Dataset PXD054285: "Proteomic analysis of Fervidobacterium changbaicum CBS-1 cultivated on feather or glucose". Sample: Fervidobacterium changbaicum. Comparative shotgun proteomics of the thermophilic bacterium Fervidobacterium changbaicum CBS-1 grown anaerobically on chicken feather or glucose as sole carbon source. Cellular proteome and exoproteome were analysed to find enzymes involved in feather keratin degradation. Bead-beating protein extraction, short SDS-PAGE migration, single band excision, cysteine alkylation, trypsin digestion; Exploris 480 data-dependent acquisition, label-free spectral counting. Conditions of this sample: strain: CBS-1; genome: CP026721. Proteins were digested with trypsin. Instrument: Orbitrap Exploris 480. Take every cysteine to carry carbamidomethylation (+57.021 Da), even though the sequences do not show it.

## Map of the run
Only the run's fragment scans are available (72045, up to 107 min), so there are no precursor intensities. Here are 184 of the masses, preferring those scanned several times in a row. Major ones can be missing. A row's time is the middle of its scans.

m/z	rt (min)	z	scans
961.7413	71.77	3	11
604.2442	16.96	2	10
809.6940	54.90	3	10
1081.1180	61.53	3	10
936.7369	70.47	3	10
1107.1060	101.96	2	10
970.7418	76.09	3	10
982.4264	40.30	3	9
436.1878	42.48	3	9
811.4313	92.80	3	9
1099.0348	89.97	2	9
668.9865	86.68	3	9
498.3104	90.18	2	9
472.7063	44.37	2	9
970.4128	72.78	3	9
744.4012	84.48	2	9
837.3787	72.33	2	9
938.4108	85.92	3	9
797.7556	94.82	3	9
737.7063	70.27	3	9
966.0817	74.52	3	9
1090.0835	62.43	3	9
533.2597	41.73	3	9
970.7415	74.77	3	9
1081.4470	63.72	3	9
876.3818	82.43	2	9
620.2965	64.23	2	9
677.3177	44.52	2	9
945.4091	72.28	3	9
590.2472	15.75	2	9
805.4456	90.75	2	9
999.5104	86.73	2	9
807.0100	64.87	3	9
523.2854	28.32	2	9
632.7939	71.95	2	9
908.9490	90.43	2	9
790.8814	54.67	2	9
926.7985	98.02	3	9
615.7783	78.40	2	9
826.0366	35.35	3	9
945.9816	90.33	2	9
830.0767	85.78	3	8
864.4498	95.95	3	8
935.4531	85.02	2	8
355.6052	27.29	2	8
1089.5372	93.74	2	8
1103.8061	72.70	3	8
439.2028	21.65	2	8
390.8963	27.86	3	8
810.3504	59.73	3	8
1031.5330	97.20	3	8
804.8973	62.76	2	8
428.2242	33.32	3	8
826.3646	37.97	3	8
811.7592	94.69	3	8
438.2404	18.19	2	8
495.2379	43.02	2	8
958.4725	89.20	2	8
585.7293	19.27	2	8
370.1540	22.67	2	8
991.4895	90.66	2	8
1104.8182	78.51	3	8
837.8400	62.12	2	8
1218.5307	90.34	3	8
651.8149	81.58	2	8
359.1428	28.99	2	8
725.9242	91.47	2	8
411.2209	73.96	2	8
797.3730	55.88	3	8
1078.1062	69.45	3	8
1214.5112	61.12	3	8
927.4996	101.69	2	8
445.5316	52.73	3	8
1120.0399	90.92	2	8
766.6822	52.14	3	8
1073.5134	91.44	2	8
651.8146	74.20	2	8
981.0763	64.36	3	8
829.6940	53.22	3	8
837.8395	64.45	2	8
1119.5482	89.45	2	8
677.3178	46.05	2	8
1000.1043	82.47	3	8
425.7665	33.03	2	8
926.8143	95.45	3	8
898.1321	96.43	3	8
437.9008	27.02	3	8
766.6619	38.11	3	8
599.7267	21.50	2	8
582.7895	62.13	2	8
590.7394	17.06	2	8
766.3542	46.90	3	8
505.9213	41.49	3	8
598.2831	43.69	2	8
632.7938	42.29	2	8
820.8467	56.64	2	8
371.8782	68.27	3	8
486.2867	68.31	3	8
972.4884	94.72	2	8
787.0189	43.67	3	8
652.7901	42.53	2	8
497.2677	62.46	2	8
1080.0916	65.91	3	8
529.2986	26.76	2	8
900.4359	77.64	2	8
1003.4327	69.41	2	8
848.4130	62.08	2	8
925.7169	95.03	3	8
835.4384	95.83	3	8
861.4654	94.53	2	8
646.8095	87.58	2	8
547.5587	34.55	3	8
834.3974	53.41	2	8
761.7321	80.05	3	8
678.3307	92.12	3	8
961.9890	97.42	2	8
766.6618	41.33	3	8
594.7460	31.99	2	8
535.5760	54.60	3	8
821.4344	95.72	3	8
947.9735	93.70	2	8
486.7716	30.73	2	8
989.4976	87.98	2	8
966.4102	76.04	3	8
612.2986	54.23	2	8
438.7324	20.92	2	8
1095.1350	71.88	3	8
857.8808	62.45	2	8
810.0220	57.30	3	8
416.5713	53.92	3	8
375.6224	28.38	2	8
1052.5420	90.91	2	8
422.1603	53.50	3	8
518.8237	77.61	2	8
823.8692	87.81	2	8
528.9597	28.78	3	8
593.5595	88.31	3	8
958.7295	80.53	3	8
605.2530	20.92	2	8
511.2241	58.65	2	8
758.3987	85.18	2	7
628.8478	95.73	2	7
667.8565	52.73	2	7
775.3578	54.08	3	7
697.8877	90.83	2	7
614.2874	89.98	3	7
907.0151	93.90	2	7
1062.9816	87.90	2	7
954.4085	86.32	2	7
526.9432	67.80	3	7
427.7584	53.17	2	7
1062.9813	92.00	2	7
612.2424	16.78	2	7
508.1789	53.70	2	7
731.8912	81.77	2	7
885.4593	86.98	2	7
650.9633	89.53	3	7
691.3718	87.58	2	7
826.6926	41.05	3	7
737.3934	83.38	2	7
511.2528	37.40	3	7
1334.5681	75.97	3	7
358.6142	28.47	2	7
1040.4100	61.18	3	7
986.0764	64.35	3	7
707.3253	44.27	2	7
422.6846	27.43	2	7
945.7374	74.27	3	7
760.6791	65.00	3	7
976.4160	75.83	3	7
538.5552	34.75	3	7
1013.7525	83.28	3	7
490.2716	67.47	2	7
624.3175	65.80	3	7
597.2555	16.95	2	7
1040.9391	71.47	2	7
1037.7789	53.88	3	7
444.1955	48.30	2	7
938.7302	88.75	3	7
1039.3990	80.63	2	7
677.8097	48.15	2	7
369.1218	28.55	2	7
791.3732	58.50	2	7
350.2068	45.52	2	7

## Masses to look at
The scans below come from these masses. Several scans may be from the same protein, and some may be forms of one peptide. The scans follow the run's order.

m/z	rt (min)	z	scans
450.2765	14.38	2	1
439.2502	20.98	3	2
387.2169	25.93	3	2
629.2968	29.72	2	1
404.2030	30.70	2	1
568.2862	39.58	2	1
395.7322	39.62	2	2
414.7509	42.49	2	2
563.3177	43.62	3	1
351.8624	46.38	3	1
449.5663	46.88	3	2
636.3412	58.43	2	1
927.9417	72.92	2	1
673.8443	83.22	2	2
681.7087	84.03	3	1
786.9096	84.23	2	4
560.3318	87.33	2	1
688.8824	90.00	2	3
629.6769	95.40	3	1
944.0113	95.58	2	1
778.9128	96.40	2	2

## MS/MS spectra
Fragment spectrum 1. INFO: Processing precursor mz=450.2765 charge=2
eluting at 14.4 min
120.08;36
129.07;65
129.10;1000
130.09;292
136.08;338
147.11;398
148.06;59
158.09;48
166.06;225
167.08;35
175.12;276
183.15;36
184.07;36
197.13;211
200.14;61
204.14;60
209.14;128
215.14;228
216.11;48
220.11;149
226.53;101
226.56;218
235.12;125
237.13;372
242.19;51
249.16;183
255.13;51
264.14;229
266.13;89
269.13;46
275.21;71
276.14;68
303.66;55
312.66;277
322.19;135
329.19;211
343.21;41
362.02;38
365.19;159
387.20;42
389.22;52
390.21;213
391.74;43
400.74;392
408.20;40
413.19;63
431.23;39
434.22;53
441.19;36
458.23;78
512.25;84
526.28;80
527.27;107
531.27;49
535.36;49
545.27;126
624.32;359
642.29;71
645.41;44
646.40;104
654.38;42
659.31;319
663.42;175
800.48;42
Peak assignments:
120.08: immonium F
129.10: y1-H2O
130.09: y1-NH3
147.11: y1
209.14: a2
237.13: b2
275.21: y2
365.19: b3
389.22: internal QFL
400.74: y6(2+)
413.19: internal HQF
526.28: internal HQFL
535.36: y4
646.40: y5-NH3
663.42: y5
800.48: y6
Assignment: VHQFLKK - 99%

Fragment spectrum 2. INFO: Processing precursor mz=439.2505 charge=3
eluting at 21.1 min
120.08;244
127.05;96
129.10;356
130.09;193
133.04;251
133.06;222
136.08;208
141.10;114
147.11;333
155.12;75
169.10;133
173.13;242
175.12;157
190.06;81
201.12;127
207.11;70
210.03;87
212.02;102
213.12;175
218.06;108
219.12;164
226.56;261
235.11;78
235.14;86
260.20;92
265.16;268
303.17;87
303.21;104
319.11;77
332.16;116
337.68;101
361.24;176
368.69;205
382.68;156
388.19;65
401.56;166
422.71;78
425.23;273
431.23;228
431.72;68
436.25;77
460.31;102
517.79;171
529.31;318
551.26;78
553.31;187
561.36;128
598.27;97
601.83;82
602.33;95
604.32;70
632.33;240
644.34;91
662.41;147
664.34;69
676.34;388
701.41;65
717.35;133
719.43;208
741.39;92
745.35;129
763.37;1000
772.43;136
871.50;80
Peak assignments:
136.08: immonium Y
175.12: y1
265.16: y4(2+)
303.21: y2
401.56: y10(3+)
436.25: y7(2+)
517.79: y8(2+)
529.31: y4
553.31: y9(2+)
601.83: y10(2+)
602.33: y10(2+) iso1
644.34: y5
772.43: y6
871.50: y7
Assignment: IPAYVKDPEKR - 99%
Apparently also in the isolation window: CGTTVTIK [z=2] - y1 147.11, b2 218.06, y2 260.20, b3 319.11, y3 361.24, y4 460.31, y5 561.36, y6 662.41, y7 719.43

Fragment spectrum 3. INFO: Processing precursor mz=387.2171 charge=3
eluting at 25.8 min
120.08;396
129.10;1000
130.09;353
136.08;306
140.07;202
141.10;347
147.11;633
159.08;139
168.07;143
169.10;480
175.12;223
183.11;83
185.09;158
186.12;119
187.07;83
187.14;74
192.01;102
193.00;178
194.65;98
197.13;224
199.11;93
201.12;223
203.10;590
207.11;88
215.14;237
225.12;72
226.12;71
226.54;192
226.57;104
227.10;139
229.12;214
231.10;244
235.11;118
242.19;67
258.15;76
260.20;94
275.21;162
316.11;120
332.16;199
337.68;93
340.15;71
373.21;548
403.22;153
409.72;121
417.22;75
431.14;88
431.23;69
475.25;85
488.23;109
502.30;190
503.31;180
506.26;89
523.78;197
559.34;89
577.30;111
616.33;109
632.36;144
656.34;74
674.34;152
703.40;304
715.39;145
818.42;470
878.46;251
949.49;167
Relative to scan 2, this peptide measures about 156.10 Da lighter. Shifted by that mass: that scan's y2 to 147.11 (y1 here), y4 to 373.21 (y3 here), y5 to 488.23 (y4 here), y6 to 616.33 (y5 here), y7 to 715.39 (y6 here).
Peak assignments:
129.10: y1-H2O
130.09: y1-NH3
136.08: immonium Y
147.11: y1
258.15: y2-H2O
332.16: internal PAY
373.21: y3
431.23: internal PAYV
475.25: y8(2+)
488.23: y4
506.26: internal YVKD
523.78: y9(2+)
616.33: y5
715.39: y6
878.46: y7
949.49: y8
Assignment: IPAYVKDPEK - 99%

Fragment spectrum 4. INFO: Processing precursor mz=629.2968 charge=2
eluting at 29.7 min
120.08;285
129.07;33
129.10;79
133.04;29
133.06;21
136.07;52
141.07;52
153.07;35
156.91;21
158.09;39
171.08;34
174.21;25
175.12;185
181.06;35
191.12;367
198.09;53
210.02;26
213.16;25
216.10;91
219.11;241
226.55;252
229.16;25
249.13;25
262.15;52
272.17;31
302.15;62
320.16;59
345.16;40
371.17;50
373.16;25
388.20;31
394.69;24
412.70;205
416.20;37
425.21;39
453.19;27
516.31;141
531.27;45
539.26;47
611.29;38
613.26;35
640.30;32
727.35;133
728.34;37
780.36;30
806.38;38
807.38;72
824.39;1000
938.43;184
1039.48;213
Peak assignments:
120.08: immonium F
136.07: immonium Y
158.09: y1-NH3
175.12: y1
191.12: a2
198.09: internal TN-H2O
216.10: internal TN
219.11: b2
302.15: b3-H2O
320.16: b3
412.70: y7(2+)
416.20: b4-H2O
425.21: y3
539.26: y4
640.30: y5
727.35: y6
806.38: y7-H2O
824.39: y7
938.43: y8
1039.48: y9
Assignment: AFTNPSTNSYR - 99%

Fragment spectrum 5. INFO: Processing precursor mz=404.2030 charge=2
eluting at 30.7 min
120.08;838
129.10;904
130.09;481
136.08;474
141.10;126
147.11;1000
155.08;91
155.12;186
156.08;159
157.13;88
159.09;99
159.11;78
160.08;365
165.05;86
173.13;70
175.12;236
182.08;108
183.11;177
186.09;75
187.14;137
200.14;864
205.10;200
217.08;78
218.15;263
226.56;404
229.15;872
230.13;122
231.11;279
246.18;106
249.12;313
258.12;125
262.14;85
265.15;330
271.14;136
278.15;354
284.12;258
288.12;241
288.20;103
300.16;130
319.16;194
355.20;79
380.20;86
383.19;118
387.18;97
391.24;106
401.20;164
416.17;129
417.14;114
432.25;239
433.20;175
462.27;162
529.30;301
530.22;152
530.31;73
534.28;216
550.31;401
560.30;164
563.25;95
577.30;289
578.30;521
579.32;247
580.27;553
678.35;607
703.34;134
Peak assignments:
120.08: immonium F
129.10: y1-H2O
130.09: y1-NH3
147.11: y1
200.14: a2
262.14: y2
319.16: y3
416.17: y4-NH3
433.20: y4
563.25: y5-NH3
580.27: y5
Assignment: NIFNGDK - 99%

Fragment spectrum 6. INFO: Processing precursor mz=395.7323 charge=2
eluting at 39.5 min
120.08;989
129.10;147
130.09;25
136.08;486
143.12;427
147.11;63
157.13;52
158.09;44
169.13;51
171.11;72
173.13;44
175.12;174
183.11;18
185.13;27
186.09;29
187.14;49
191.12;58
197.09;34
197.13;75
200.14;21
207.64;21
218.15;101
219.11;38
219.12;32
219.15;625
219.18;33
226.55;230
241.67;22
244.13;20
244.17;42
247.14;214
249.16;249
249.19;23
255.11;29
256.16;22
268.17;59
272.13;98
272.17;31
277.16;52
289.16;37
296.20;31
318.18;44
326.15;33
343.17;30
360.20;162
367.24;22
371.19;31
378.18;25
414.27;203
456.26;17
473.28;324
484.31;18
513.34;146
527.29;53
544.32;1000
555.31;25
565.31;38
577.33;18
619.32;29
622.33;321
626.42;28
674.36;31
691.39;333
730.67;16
Peak assignments:
120.08: immonium F
157.13: internal AL-CO
158.09: y1-NH3
175.12: y1
185.13: internal AL
186.09: internal AN
191.12: internal FA-CO
219.11: internal FA
219.15: a2
247.14: b2
256.16: internal ALA
272.13: y2-NH3
289.16: y2
318.18: b3
343.17: y3-NH3
360.20: y3
456.26: y4-NH3
473.28: y4
527.29: y5-NH3
544.32: y5
674.36: y6-NH3
691.39: y6
Assignment: VFALANR - 99%

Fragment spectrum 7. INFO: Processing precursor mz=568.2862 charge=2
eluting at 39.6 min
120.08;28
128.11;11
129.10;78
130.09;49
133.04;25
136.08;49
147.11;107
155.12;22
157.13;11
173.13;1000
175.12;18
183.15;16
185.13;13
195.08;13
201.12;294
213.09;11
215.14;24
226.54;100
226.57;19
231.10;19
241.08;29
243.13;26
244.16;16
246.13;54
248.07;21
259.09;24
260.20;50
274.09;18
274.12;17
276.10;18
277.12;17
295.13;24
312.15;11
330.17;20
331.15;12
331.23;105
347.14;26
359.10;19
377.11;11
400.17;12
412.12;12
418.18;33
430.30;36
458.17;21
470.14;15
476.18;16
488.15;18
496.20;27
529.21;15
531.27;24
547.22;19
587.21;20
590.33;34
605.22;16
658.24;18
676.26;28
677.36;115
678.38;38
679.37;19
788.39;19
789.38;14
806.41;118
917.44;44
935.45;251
Peak assignments:
129.10: y1-H2O
130.09: y1-NH3
133.04: immonium C(cam)
147.11: y1
157.13: internal AL-CO
173.13: a2
185.13: internal AL
201.12: b2
215.14: internal LE-CO
231.10: internal EE-CO
241.08: internal EE-H2O
243.13: internal LE
248.07: internal SC
259.09: internal EE
260.20: y2
312.15: b3-H2O
330.17: b3
331.23: y3
347.14: internal SCV
359.10: internal ESC-H2O
377.11: internal ESC
418.18: internal SCVA
430.30: y4
476.18: internal ESCV
590.33: y5
677.36: y6
788.39: y7-H2O
789.38: y7-NH3
806.41: y7
917.44: y8-H2O
935.45: y8
Assignment: SLEESCVALK - 99%

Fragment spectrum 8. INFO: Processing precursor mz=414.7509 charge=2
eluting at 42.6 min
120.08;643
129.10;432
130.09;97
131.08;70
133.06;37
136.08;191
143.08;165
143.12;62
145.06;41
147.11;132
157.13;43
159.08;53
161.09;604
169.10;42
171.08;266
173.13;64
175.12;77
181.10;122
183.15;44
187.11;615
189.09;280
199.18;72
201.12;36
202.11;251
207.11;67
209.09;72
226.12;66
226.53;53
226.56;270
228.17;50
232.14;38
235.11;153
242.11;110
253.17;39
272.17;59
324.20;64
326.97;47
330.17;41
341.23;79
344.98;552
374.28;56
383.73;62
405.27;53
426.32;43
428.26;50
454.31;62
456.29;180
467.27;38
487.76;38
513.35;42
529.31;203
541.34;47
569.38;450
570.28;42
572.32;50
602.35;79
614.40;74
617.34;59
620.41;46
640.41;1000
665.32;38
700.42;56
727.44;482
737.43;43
Peak assignments:
131.08: internal SA-CO
159.08: internal SA
161.09: a2
169.10: y2-H2O
171.08: b2-H2O
187.11: y2
189.09: b2
242.11: b3-H2O
341.23: internal AIR
428.26: internal SAIR
454.31: internal AIRI
456.29: y4
529.31: b5
569.38: y5
640.41: y6
727.44: y7
Assignment: TSAIRIPA - 99%

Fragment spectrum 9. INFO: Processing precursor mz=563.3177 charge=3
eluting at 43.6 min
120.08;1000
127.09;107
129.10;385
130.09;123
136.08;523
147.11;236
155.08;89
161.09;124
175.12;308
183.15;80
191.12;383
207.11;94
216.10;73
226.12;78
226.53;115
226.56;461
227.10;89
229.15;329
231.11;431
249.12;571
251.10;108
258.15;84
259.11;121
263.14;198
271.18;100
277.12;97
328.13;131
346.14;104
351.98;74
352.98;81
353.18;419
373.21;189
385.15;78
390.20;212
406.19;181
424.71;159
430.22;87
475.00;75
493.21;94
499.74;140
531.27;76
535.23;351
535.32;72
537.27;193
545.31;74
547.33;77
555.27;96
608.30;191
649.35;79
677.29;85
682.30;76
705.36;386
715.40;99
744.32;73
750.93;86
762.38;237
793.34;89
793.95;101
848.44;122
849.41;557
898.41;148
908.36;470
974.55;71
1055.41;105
Peak assignments:
129.10: y1-H2O
130.09: y1-NH3
136.08: immonium Y
147.11: y1
161.09: a2
258.15: y2-H2O
373.21: b4
649.35: b12-H2O(2+)
715.40: y6
793.95: y14(2+)
Assignment: TSAIRIPAYVKDPEK - 90%

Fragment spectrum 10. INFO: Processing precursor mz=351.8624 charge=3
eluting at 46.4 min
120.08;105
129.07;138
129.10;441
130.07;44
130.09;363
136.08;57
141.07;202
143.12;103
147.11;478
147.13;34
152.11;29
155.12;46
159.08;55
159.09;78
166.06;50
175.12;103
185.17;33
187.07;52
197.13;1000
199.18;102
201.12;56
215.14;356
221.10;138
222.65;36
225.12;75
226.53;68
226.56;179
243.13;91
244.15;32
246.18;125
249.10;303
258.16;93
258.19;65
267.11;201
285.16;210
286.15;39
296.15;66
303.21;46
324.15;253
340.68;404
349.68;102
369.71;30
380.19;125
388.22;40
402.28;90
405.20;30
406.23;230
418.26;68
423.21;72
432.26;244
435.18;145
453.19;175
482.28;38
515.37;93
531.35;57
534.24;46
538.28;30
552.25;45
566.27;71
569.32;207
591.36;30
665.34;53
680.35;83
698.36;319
Peak assignments:
129.10: y1-H2O
130.09: y1-NH3
147.11: y1
159.09: immonium W
215.14: a2
225.12: b2-H2O
243.13: b2
246.18: y2
285.16: y4(2+)
340.68: y5-H2O(2+)
349.68: y5(2+)
380.19: internal IEH
406.23: y6(2+)
423.21: internal HWV
432.26: y3
435.18: internal EHW-H2O
453.19: internal EHW
566.27: internal IEHW
569.32: y4
680.35: y5-H2O
698.36: y5
Assignment: ELIEHWVK - 99%

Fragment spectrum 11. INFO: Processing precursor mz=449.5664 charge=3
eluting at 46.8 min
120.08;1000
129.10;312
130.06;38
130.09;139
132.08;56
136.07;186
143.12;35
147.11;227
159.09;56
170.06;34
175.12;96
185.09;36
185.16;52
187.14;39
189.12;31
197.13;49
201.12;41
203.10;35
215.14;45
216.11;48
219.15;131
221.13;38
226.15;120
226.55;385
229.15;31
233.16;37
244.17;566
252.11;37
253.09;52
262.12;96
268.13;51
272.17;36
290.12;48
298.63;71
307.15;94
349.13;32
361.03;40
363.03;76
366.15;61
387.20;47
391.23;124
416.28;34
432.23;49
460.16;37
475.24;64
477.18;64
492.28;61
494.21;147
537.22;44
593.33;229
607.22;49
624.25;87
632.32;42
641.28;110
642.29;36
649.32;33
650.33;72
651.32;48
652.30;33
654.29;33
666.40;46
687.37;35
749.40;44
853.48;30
Peak assignments:
120.08: immonium F
129.10: y1-H2O
130.09: y1-NH3
147.11: y1
185.09: internal TT-H2O
187.14: internal LT-CO
197.13: internal LT-H2O
203.10: internal TT
215.14: internal LT
226.15: y2-H2O
244.17: y2
252.11: internal NH
349.13: b3-NH3
366.15: b3
391.23: y3
477.18: b4-NH3
492.28: y4
494.21: b4
593.33: y5
624.25: b5-NH3
641.28: b5
853.48: y7
Assignment: NNHQFLTTFPK - 99%

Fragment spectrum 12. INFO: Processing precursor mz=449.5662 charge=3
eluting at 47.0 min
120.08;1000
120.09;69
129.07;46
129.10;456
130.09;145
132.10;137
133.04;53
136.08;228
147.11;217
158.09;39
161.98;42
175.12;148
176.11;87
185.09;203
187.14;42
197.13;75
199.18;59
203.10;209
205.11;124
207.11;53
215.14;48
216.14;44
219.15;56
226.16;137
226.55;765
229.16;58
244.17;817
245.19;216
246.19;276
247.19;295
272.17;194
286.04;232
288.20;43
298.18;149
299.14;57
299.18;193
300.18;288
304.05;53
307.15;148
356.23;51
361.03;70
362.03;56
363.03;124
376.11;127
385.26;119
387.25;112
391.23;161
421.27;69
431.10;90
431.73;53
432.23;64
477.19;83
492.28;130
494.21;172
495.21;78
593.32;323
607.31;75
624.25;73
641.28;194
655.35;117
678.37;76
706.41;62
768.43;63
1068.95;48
The same precursor as scan 11 and at about the same time. Recurring here: that scan's b4, b5, y1, y2, y3, y4 and y5.
Peak assignments:
120.08: immonium F
129.10: y1-H2O
130.09: y1-NH3
147.11: y1
226.16: y2-H2O
244.17: y2
391.23: y3
477.19: b4-NH3
492.28: y4
494.21: b4
593.32: y5
624.25: b5-NH3
641.28: b5
706.41: y6
Assignment: NNHQFLTTFPK - 99%

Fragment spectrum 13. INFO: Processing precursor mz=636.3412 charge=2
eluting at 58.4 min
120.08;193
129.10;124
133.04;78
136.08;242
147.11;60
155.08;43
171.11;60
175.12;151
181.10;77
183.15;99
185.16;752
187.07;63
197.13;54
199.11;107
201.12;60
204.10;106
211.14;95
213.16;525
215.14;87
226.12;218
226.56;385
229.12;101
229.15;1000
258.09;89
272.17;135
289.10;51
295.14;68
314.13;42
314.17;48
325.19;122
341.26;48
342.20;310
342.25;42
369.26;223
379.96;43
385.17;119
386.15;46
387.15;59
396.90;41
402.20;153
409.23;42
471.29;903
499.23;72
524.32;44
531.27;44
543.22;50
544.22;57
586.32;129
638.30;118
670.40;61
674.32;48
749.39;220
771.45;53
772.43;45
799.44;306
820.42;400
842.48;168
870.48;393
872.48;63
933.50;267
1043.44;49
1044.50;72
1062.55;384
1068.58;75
Peak assignments:
120.08: immonium F
187.07: y2-NH3
204.10: y2
341.26: a3
369.26: b3
385.17: y4-NH3
402.20: y4
670.40: b6
771.45: a7
799.44: b7
842.48: a8
870.48: b8
1068.58: b10
Assignment: RLVPGFEAPTNA - 75%

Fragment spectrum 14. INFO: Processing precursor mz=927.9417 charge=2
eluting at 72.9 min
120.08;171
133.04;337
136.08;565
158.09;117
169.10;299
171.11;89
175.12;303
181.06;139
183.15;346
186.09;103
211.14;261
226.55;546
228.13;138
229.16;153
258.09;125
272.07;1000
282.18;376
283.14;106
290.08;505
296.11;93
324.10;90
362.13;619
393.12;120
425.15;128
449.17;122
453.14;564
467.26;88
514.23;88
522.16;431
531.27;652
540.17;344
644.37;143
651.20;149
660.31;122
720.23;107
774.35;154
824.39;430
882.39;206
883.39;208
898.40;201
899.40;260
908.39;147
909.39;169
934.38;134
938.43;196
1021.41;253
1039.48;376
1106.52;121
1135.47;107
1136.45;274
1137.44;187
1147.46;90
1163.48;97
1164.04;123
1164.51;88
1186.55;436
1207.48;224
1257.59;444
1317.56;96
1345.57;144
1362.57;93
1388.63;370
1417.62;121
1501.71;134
Against scan 4, this peptide measures about 597.29 Da heavier. Recurring here: that scan's y1, y7, y8 and y9.
Peak assignments:
120.08: immonium F
136.08: immonium Y
158.09: a2
175.12: y1
186.09: b2
282.18: internal PAL
283.14: b3
467.26: b5
824.39: y7
938.43: y8
1039.48: y9
1186.55: y10
1257.59: y11
1388.63: y12
1501.71: y13
Assignment: NAPALMAFTNPSTNSYR - 99%

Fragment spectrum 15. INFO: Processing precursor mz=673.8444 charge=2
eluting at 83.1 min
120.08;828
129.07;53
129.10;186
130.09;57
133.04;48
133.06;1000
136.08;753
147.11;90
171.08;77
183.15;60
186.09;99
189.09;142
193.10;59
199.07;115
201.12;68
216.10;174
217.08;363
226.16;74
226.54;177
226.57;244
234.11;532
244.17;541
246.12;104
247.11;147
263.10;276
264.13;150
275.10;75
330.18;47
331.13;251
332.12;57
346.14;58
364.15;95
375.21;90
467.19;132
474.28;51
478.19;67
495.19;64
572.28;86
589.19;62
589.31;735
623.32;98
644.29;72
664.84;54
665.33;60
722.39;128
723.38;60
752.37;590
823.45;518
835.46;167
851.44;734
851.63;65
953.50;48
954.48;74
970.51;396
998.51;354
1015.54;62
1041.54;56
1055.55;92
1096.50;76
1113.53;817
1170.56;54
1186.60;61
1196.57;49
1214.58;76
Peak assignments:
120.08: immonium F
129.10: y1-H2O
130.09: y1-NH3
136.08: immonium Y
147.11: y1
226.16: y2-H2O
244.17: y2
264.13: a2
275.10: b2-NH3
332.12: b3-NH3
375.21: y3
495.19: b4-NH3
623.32: y5
664.84: prec-H2O(2+)
665.33: prec-NH3(2+)
722.39: y6
835.46: y7
954.48: b8-H2O
1055.55: y9
Assignment: QYGYLVTFMPK - 50% or QYGYIVTFMPK - 50%
Mass alone cannot separate the I and L versions.

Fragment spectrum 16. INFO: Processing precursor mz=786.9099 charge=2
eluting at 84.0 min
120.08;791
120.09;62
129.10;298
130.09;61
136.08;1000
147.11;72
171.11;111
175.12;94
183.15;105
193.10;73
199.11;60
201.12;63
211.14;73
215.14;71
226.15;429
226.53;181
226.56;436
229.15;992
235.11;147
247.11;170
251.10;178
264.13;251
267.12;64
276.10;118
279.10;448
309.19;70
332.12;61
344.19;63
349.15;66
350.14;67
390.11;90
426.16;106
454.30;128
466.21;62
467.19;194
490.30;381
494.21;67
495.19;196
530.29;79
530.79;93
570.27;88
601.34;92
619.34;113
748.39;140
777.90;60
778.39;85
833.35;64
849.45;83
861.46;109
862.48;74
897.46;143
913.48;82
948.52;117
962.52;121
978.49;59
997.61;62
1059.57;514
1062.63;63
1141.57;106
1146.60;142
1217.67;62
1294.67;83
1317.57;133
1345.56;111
Peak assignments:
120.08: immonium F
136.08: immonium Y
211.14: y2-H2O
229.15: y2
264.13: a2
332.12: b3-NH3
349.15: b3
454.30: y4
494.21: b4-H2O
495.19: b4-NH3
601.34: y5
748.39: y6
777.90: prec-H2O(2+)
778.39: prec-NH3(2+)
849.45: y7
948.52: y8
997.61: y9-CH4SO
Assignment: QYGYLVTFM(+15.99)PKPL - 99%

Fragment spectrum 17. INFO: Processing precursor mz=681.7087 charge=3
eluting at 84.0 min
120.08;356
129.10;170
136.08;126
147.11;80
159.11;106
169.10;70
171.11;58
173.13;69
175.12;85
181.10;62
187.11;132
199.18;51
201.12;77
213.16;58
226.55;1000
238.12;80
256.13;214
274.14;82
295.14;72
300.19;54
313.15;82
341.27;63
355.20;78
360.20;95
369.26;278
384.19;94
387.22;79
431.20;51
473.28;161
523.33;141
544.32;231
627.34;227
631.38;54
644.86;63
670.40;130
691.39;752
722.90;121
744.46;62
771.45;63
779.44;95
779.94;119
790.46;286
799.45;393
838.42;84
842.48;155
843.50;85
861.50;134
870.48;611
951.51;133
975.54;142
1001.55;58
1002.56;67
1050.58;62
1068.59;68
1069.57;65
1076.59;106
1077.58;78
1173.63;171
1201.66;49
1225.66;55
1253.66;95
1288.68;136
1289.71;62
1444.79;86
Relative to scan 6, this peptide measures about 1252.65 Da heavier. The peaks in common include that scan's y1, y3, y4, y5 and y6.
Peak assignments:
120.08: immonium F
169.10: internal AP
171.11: internal AV
175.12: y1
213.16: internal LV
295.14: internal PTN-H2O
313.15: internal PTN
341.27: a3
360.20: y3
369.26: b3
384.19: internal APTN
387.22: y7-NH3(2+)
431.20: internal PGFE
473.28: y4
523.33: b5
544.32: y5
627.34: b12(2+)
670.40: b6
691.39: y6
771.45: a7
790.46: y7
799.45: b7
842.48: a8
861.50: y8
870.48: b8
975.54: y9
1050.58: b10-H2O
1068.59: b10
1076.59: y10
1173.63: y11
1225.66: a12
1253.66: b12
Assignment: RLVPGFEAPTNAVFALANR - 99%

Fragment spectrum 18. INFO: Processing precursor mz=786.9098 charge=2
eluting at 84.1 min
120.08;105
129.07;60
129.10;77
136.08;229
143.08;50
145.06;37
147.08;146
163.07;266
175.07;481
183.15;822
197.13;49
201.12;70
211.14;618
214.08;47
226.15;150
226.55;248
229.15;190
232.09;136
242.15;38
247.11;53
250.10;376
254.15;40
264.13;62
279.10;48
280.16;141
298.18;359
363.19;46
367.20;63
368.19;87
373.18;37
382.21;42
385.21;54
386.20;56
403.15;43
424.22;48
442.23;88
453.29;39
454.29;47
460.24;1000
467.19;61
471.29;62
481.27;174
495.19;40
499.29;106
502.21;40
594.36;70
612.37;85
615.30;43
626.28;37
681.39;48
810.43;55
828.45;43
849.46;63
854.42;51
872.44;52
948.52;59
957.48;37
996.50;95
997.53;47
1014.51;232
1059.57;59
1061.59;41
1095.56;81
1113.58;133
Peak assignments:
120.08: immonium F
136.08: immonium Y
211.14: y2-H2O
229.15: y2
264.13: a2
495.19: b4-NH3
849.46: y7
948.52: y8
1061.59: y9
Assignment: QYGYLVTFM(+15.99)PKPL - 45%

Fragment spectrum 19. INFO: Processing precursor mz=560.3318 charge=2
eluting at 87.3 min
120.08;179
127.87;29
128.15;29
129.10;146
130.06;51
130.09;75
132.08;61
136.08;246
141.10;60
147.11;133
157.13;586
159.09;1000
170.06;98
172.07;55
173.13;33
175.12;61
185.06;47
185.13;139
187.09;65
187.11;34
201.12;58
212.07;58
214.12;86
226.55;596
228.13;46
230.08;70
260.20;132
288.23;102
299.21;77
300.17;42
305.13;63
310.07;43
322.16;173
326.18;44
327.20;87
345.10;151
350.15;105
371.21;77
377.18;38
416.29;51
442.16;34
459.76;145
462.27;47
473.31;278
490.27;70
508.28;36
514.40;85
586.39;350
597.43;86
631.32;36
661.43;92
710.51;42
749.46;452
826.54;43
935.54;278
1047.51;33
Peak assignments:
129.10: y1-H2O
130.09: y1-NH3
136.08: immonium Y
147.11: y1
157.13: a2
159.09: immonium W
185.13: b2
214.12: internal GGV
228.13: internal IGG
260.20: y2
300.17: internal LW
322.16: internal WY-CO
327.20: internal IGGV
350.15: internal WY
371.21: b3
416.29: y4
459.76: y8-NH3(2+)
473.31: y5
586.39: y6
749.46: y7
935.54: y8
Assignment: ALWYIGGVLK - 99%

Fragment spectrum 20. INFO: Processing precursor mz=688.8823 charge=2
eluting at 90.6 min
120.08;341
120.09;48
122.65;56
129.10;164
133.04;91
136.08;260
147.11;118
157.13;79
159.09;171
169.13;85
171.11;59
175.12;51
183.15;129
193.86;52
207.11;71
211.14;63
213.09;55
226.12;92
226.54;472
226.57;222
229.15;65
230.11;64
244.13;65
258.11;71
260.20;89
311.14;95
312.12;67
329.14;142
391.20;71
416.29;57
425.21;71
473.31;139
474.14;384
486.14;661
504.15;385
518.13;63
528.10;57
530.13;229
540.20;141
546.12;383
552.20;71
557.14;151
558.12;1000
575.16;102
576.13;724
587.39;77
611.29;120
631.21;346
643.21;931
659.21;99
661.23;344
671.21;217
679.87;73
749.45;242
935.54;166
Compared with scan 19, the neutral mass is about 257.10 Da heavier. Shared peaks include scan 19's y1, y2, y4, y5, y7 and y8.
Peak assignments:
129.10: y1-H2O
136.08: immonium Y
147.11: y1
159.09: immonium W
230.11: a2
258.11: b2
260.20: y2
311.14: b3-H2O
312.12: b3-NH3
329.14: b3
416.29: y4
425.21: b4-NH3
473.31: y5
611.29: b5-NH3
679.87: prec-H2O(2+)
749.45: y7
935.54: y8
Assignment: QEALWYIGGVLK - 99%

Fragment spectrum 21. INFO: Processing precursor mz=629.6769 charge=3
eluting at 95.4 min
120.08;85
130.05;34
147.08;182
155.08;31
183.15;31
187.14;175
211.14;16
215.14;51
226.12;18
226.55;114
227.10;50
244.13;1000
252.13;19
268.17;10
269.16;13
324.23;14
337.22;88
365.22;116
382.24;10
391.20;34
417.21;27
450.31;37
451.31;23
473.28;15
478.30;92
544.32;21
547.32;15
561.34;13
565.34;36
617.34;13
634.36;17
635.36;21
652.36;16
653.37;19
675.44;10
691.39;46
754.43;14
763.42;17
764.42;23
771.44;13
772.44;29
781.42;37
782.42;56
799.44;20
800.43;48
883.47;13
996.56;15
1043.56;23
Compared with scan 17, the neutral mass is about 156.10 Da lighter. The peaks in common include scan 17's y4, y5 and y6.
Peak assignments:
120.08: immonium F
473.28: y4
544.32: y5
691.39: y6
Assignment: LVPGFEAPTNAVFALANR - 60%

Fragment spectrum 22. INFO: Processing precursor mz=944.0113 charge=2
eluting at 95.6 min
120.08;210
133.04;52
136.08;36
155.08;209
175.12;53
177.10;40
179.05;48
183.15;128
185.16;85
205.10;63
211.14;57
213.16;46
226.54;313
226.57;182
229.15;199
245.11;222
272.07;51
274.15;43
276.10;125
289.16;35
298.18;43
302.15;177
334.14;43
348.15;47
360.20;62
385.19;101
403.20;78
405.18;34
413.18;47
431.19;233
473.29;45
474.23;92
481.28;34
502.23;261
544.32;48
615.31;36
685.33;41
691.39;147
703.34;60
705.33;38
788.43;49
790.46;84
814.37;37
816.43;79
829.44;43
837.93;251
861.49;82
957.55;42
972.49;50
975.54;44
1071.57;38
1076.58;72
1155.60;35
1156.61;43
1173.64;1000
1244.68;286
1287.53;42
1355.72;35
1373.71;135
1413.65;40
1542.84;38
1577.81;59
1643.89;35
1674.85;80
Against scan 17, this peptide measures about 156.10 Da lighter. Recurring here: scan 17's y4, y5, y6, y7, y8, y9, y10 and y11. Shifted by that mass: that scan's b3 to 213.16 (b2 here).
Peak assignments:
120.08: immonium F
155.08: internal PG
175.12: y1
177.10: internal GF-CO
185.16: a2
205.10: internal GF
213.16: b2
289.16: y2
302.15: internal PGF
334.14: internal GFE
348.15: internal FEA
360.20: y3
405.18: internal GFEA
431.19: internal PGFE
473.29: y4
502.23: internal PGFEA
544.32: y5
691.39: y6
790.46: y7
837.93: y16(2+)
861.49: y8
975.54: y9
1076.58: y10
1156.61: y11-NH3
1173.64: y11
1244.68: y12
1355.72: y13-H2O
1373.71: y13
1577.81: y15
1674.85: y16
Assignment: LVPGFEAPTNAVFALANR - 99%

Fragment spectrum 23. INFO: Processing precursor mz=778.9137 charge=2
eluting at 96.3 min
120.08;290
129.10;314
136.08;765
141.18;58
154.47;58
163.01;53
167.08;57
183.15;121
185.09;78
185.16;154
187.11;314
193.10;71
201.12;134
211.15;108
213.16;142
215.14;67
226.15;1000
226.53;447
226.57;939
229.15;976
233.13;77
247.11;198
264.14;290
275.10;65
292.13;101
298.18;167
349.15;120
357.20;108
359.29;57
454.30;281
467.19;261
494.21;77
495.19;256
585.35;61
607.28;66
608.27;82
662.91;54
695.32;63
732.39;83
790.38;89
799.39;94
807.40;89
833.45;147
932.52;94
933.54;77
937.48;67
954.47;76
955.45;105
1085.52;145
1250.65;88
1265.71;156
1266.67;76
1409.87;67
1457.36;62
Compared with scan 16, this peptide measures about 15.99 Da lighter. Shared peaks include that scan's b3, y2 and y4. Shifted by that mass: that scan's y5 to 585.35, y7 to 833.45, y8 to 932.52.
Peak assignments:
120.08: immonium F
136.08: immonium Y
185.16: internal LV-CO
201.12: internal VT
211.15: y2-H2O
213.16: internal LV
226.15: internal PK
229.15: y2
264.14: a2
275.10: b2-NH3
292.13: b2
349.15: b3
357.20: internal MPK
454.30: y4
494.21: b4-H2O
495.19: b4-NH3
585.35: y5
607.28: b5-H2O
608.27: b5-NH3
807.40: b7-H2O
833.45: y7
932.52: y8
954.47: b8-H2O
955.45: b8-NH3
1085.52: b9-H2O
1265.71: y11
Assignment: QYGYLVTFMPKPL - 99%

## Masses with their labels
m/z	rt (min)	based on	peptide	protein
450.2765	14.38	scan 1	VHQFLKK	glnA
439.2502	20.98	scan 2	IPAYVKDPEKR	glnA
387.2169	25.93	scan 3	IPAYVKDPEK	glnA
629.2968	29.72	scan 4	AFTNPSTNSYR	glnA
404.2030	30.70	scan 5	NIFNGDK	glnA
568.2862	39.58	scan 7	SLEESCVALK	glnA
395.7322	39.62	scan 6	VFALANR	glnA
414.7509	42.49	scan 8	TSAIRIPA	glnA
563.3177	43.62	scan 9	TSAIRIPAYVKDPEK	glnA
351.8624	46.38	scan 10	ELIEHWVK	glnA
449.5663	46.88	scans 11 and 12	NNHQFLTTFPK	glnA
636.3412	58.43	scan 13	RLVPGFEAPTNA (uncertain)	glnA, if the peptide is right
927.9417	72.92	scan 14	NAPALMAFTNPSTNSYR	glnA
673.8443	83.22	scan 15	QYGYLVTFMPK (I or L uncertain)	glnA
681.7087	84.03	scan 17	RLVPGFEAPTNAVFALANR	glnA
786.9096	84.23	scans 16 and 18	QYGYLVTFM(+15.99)PKPL	glnA
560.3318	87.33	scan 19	ALWYIGGVLK	glnA
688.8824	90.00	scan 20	QEALWYIGGVLK	glnA
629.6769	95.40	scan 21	LVPGFEAPTNAVFALANR (uncertain)	glnA, if the peptide is right
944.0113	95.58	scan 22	LVPGFEAPTNAVFALANR	glnA
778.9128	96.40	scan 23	QYGYLVTFMPKPL	glnA

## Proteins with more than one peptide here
- Scans 1, 2, 3, 4, 5, 6, 7, 8, 9, 10, 11, 12, 14, 15, 16, 17, 19, 20, 22 and 23: 18 peptides of Type I glutamate--ammonia ligase (glnA, A0ABX5QTI6). These scans cover residues 240-252, 262-268, 272-278, 284-347 and 404-432 of its 456 residues. Scans 13, 18 and 21 may belong here too.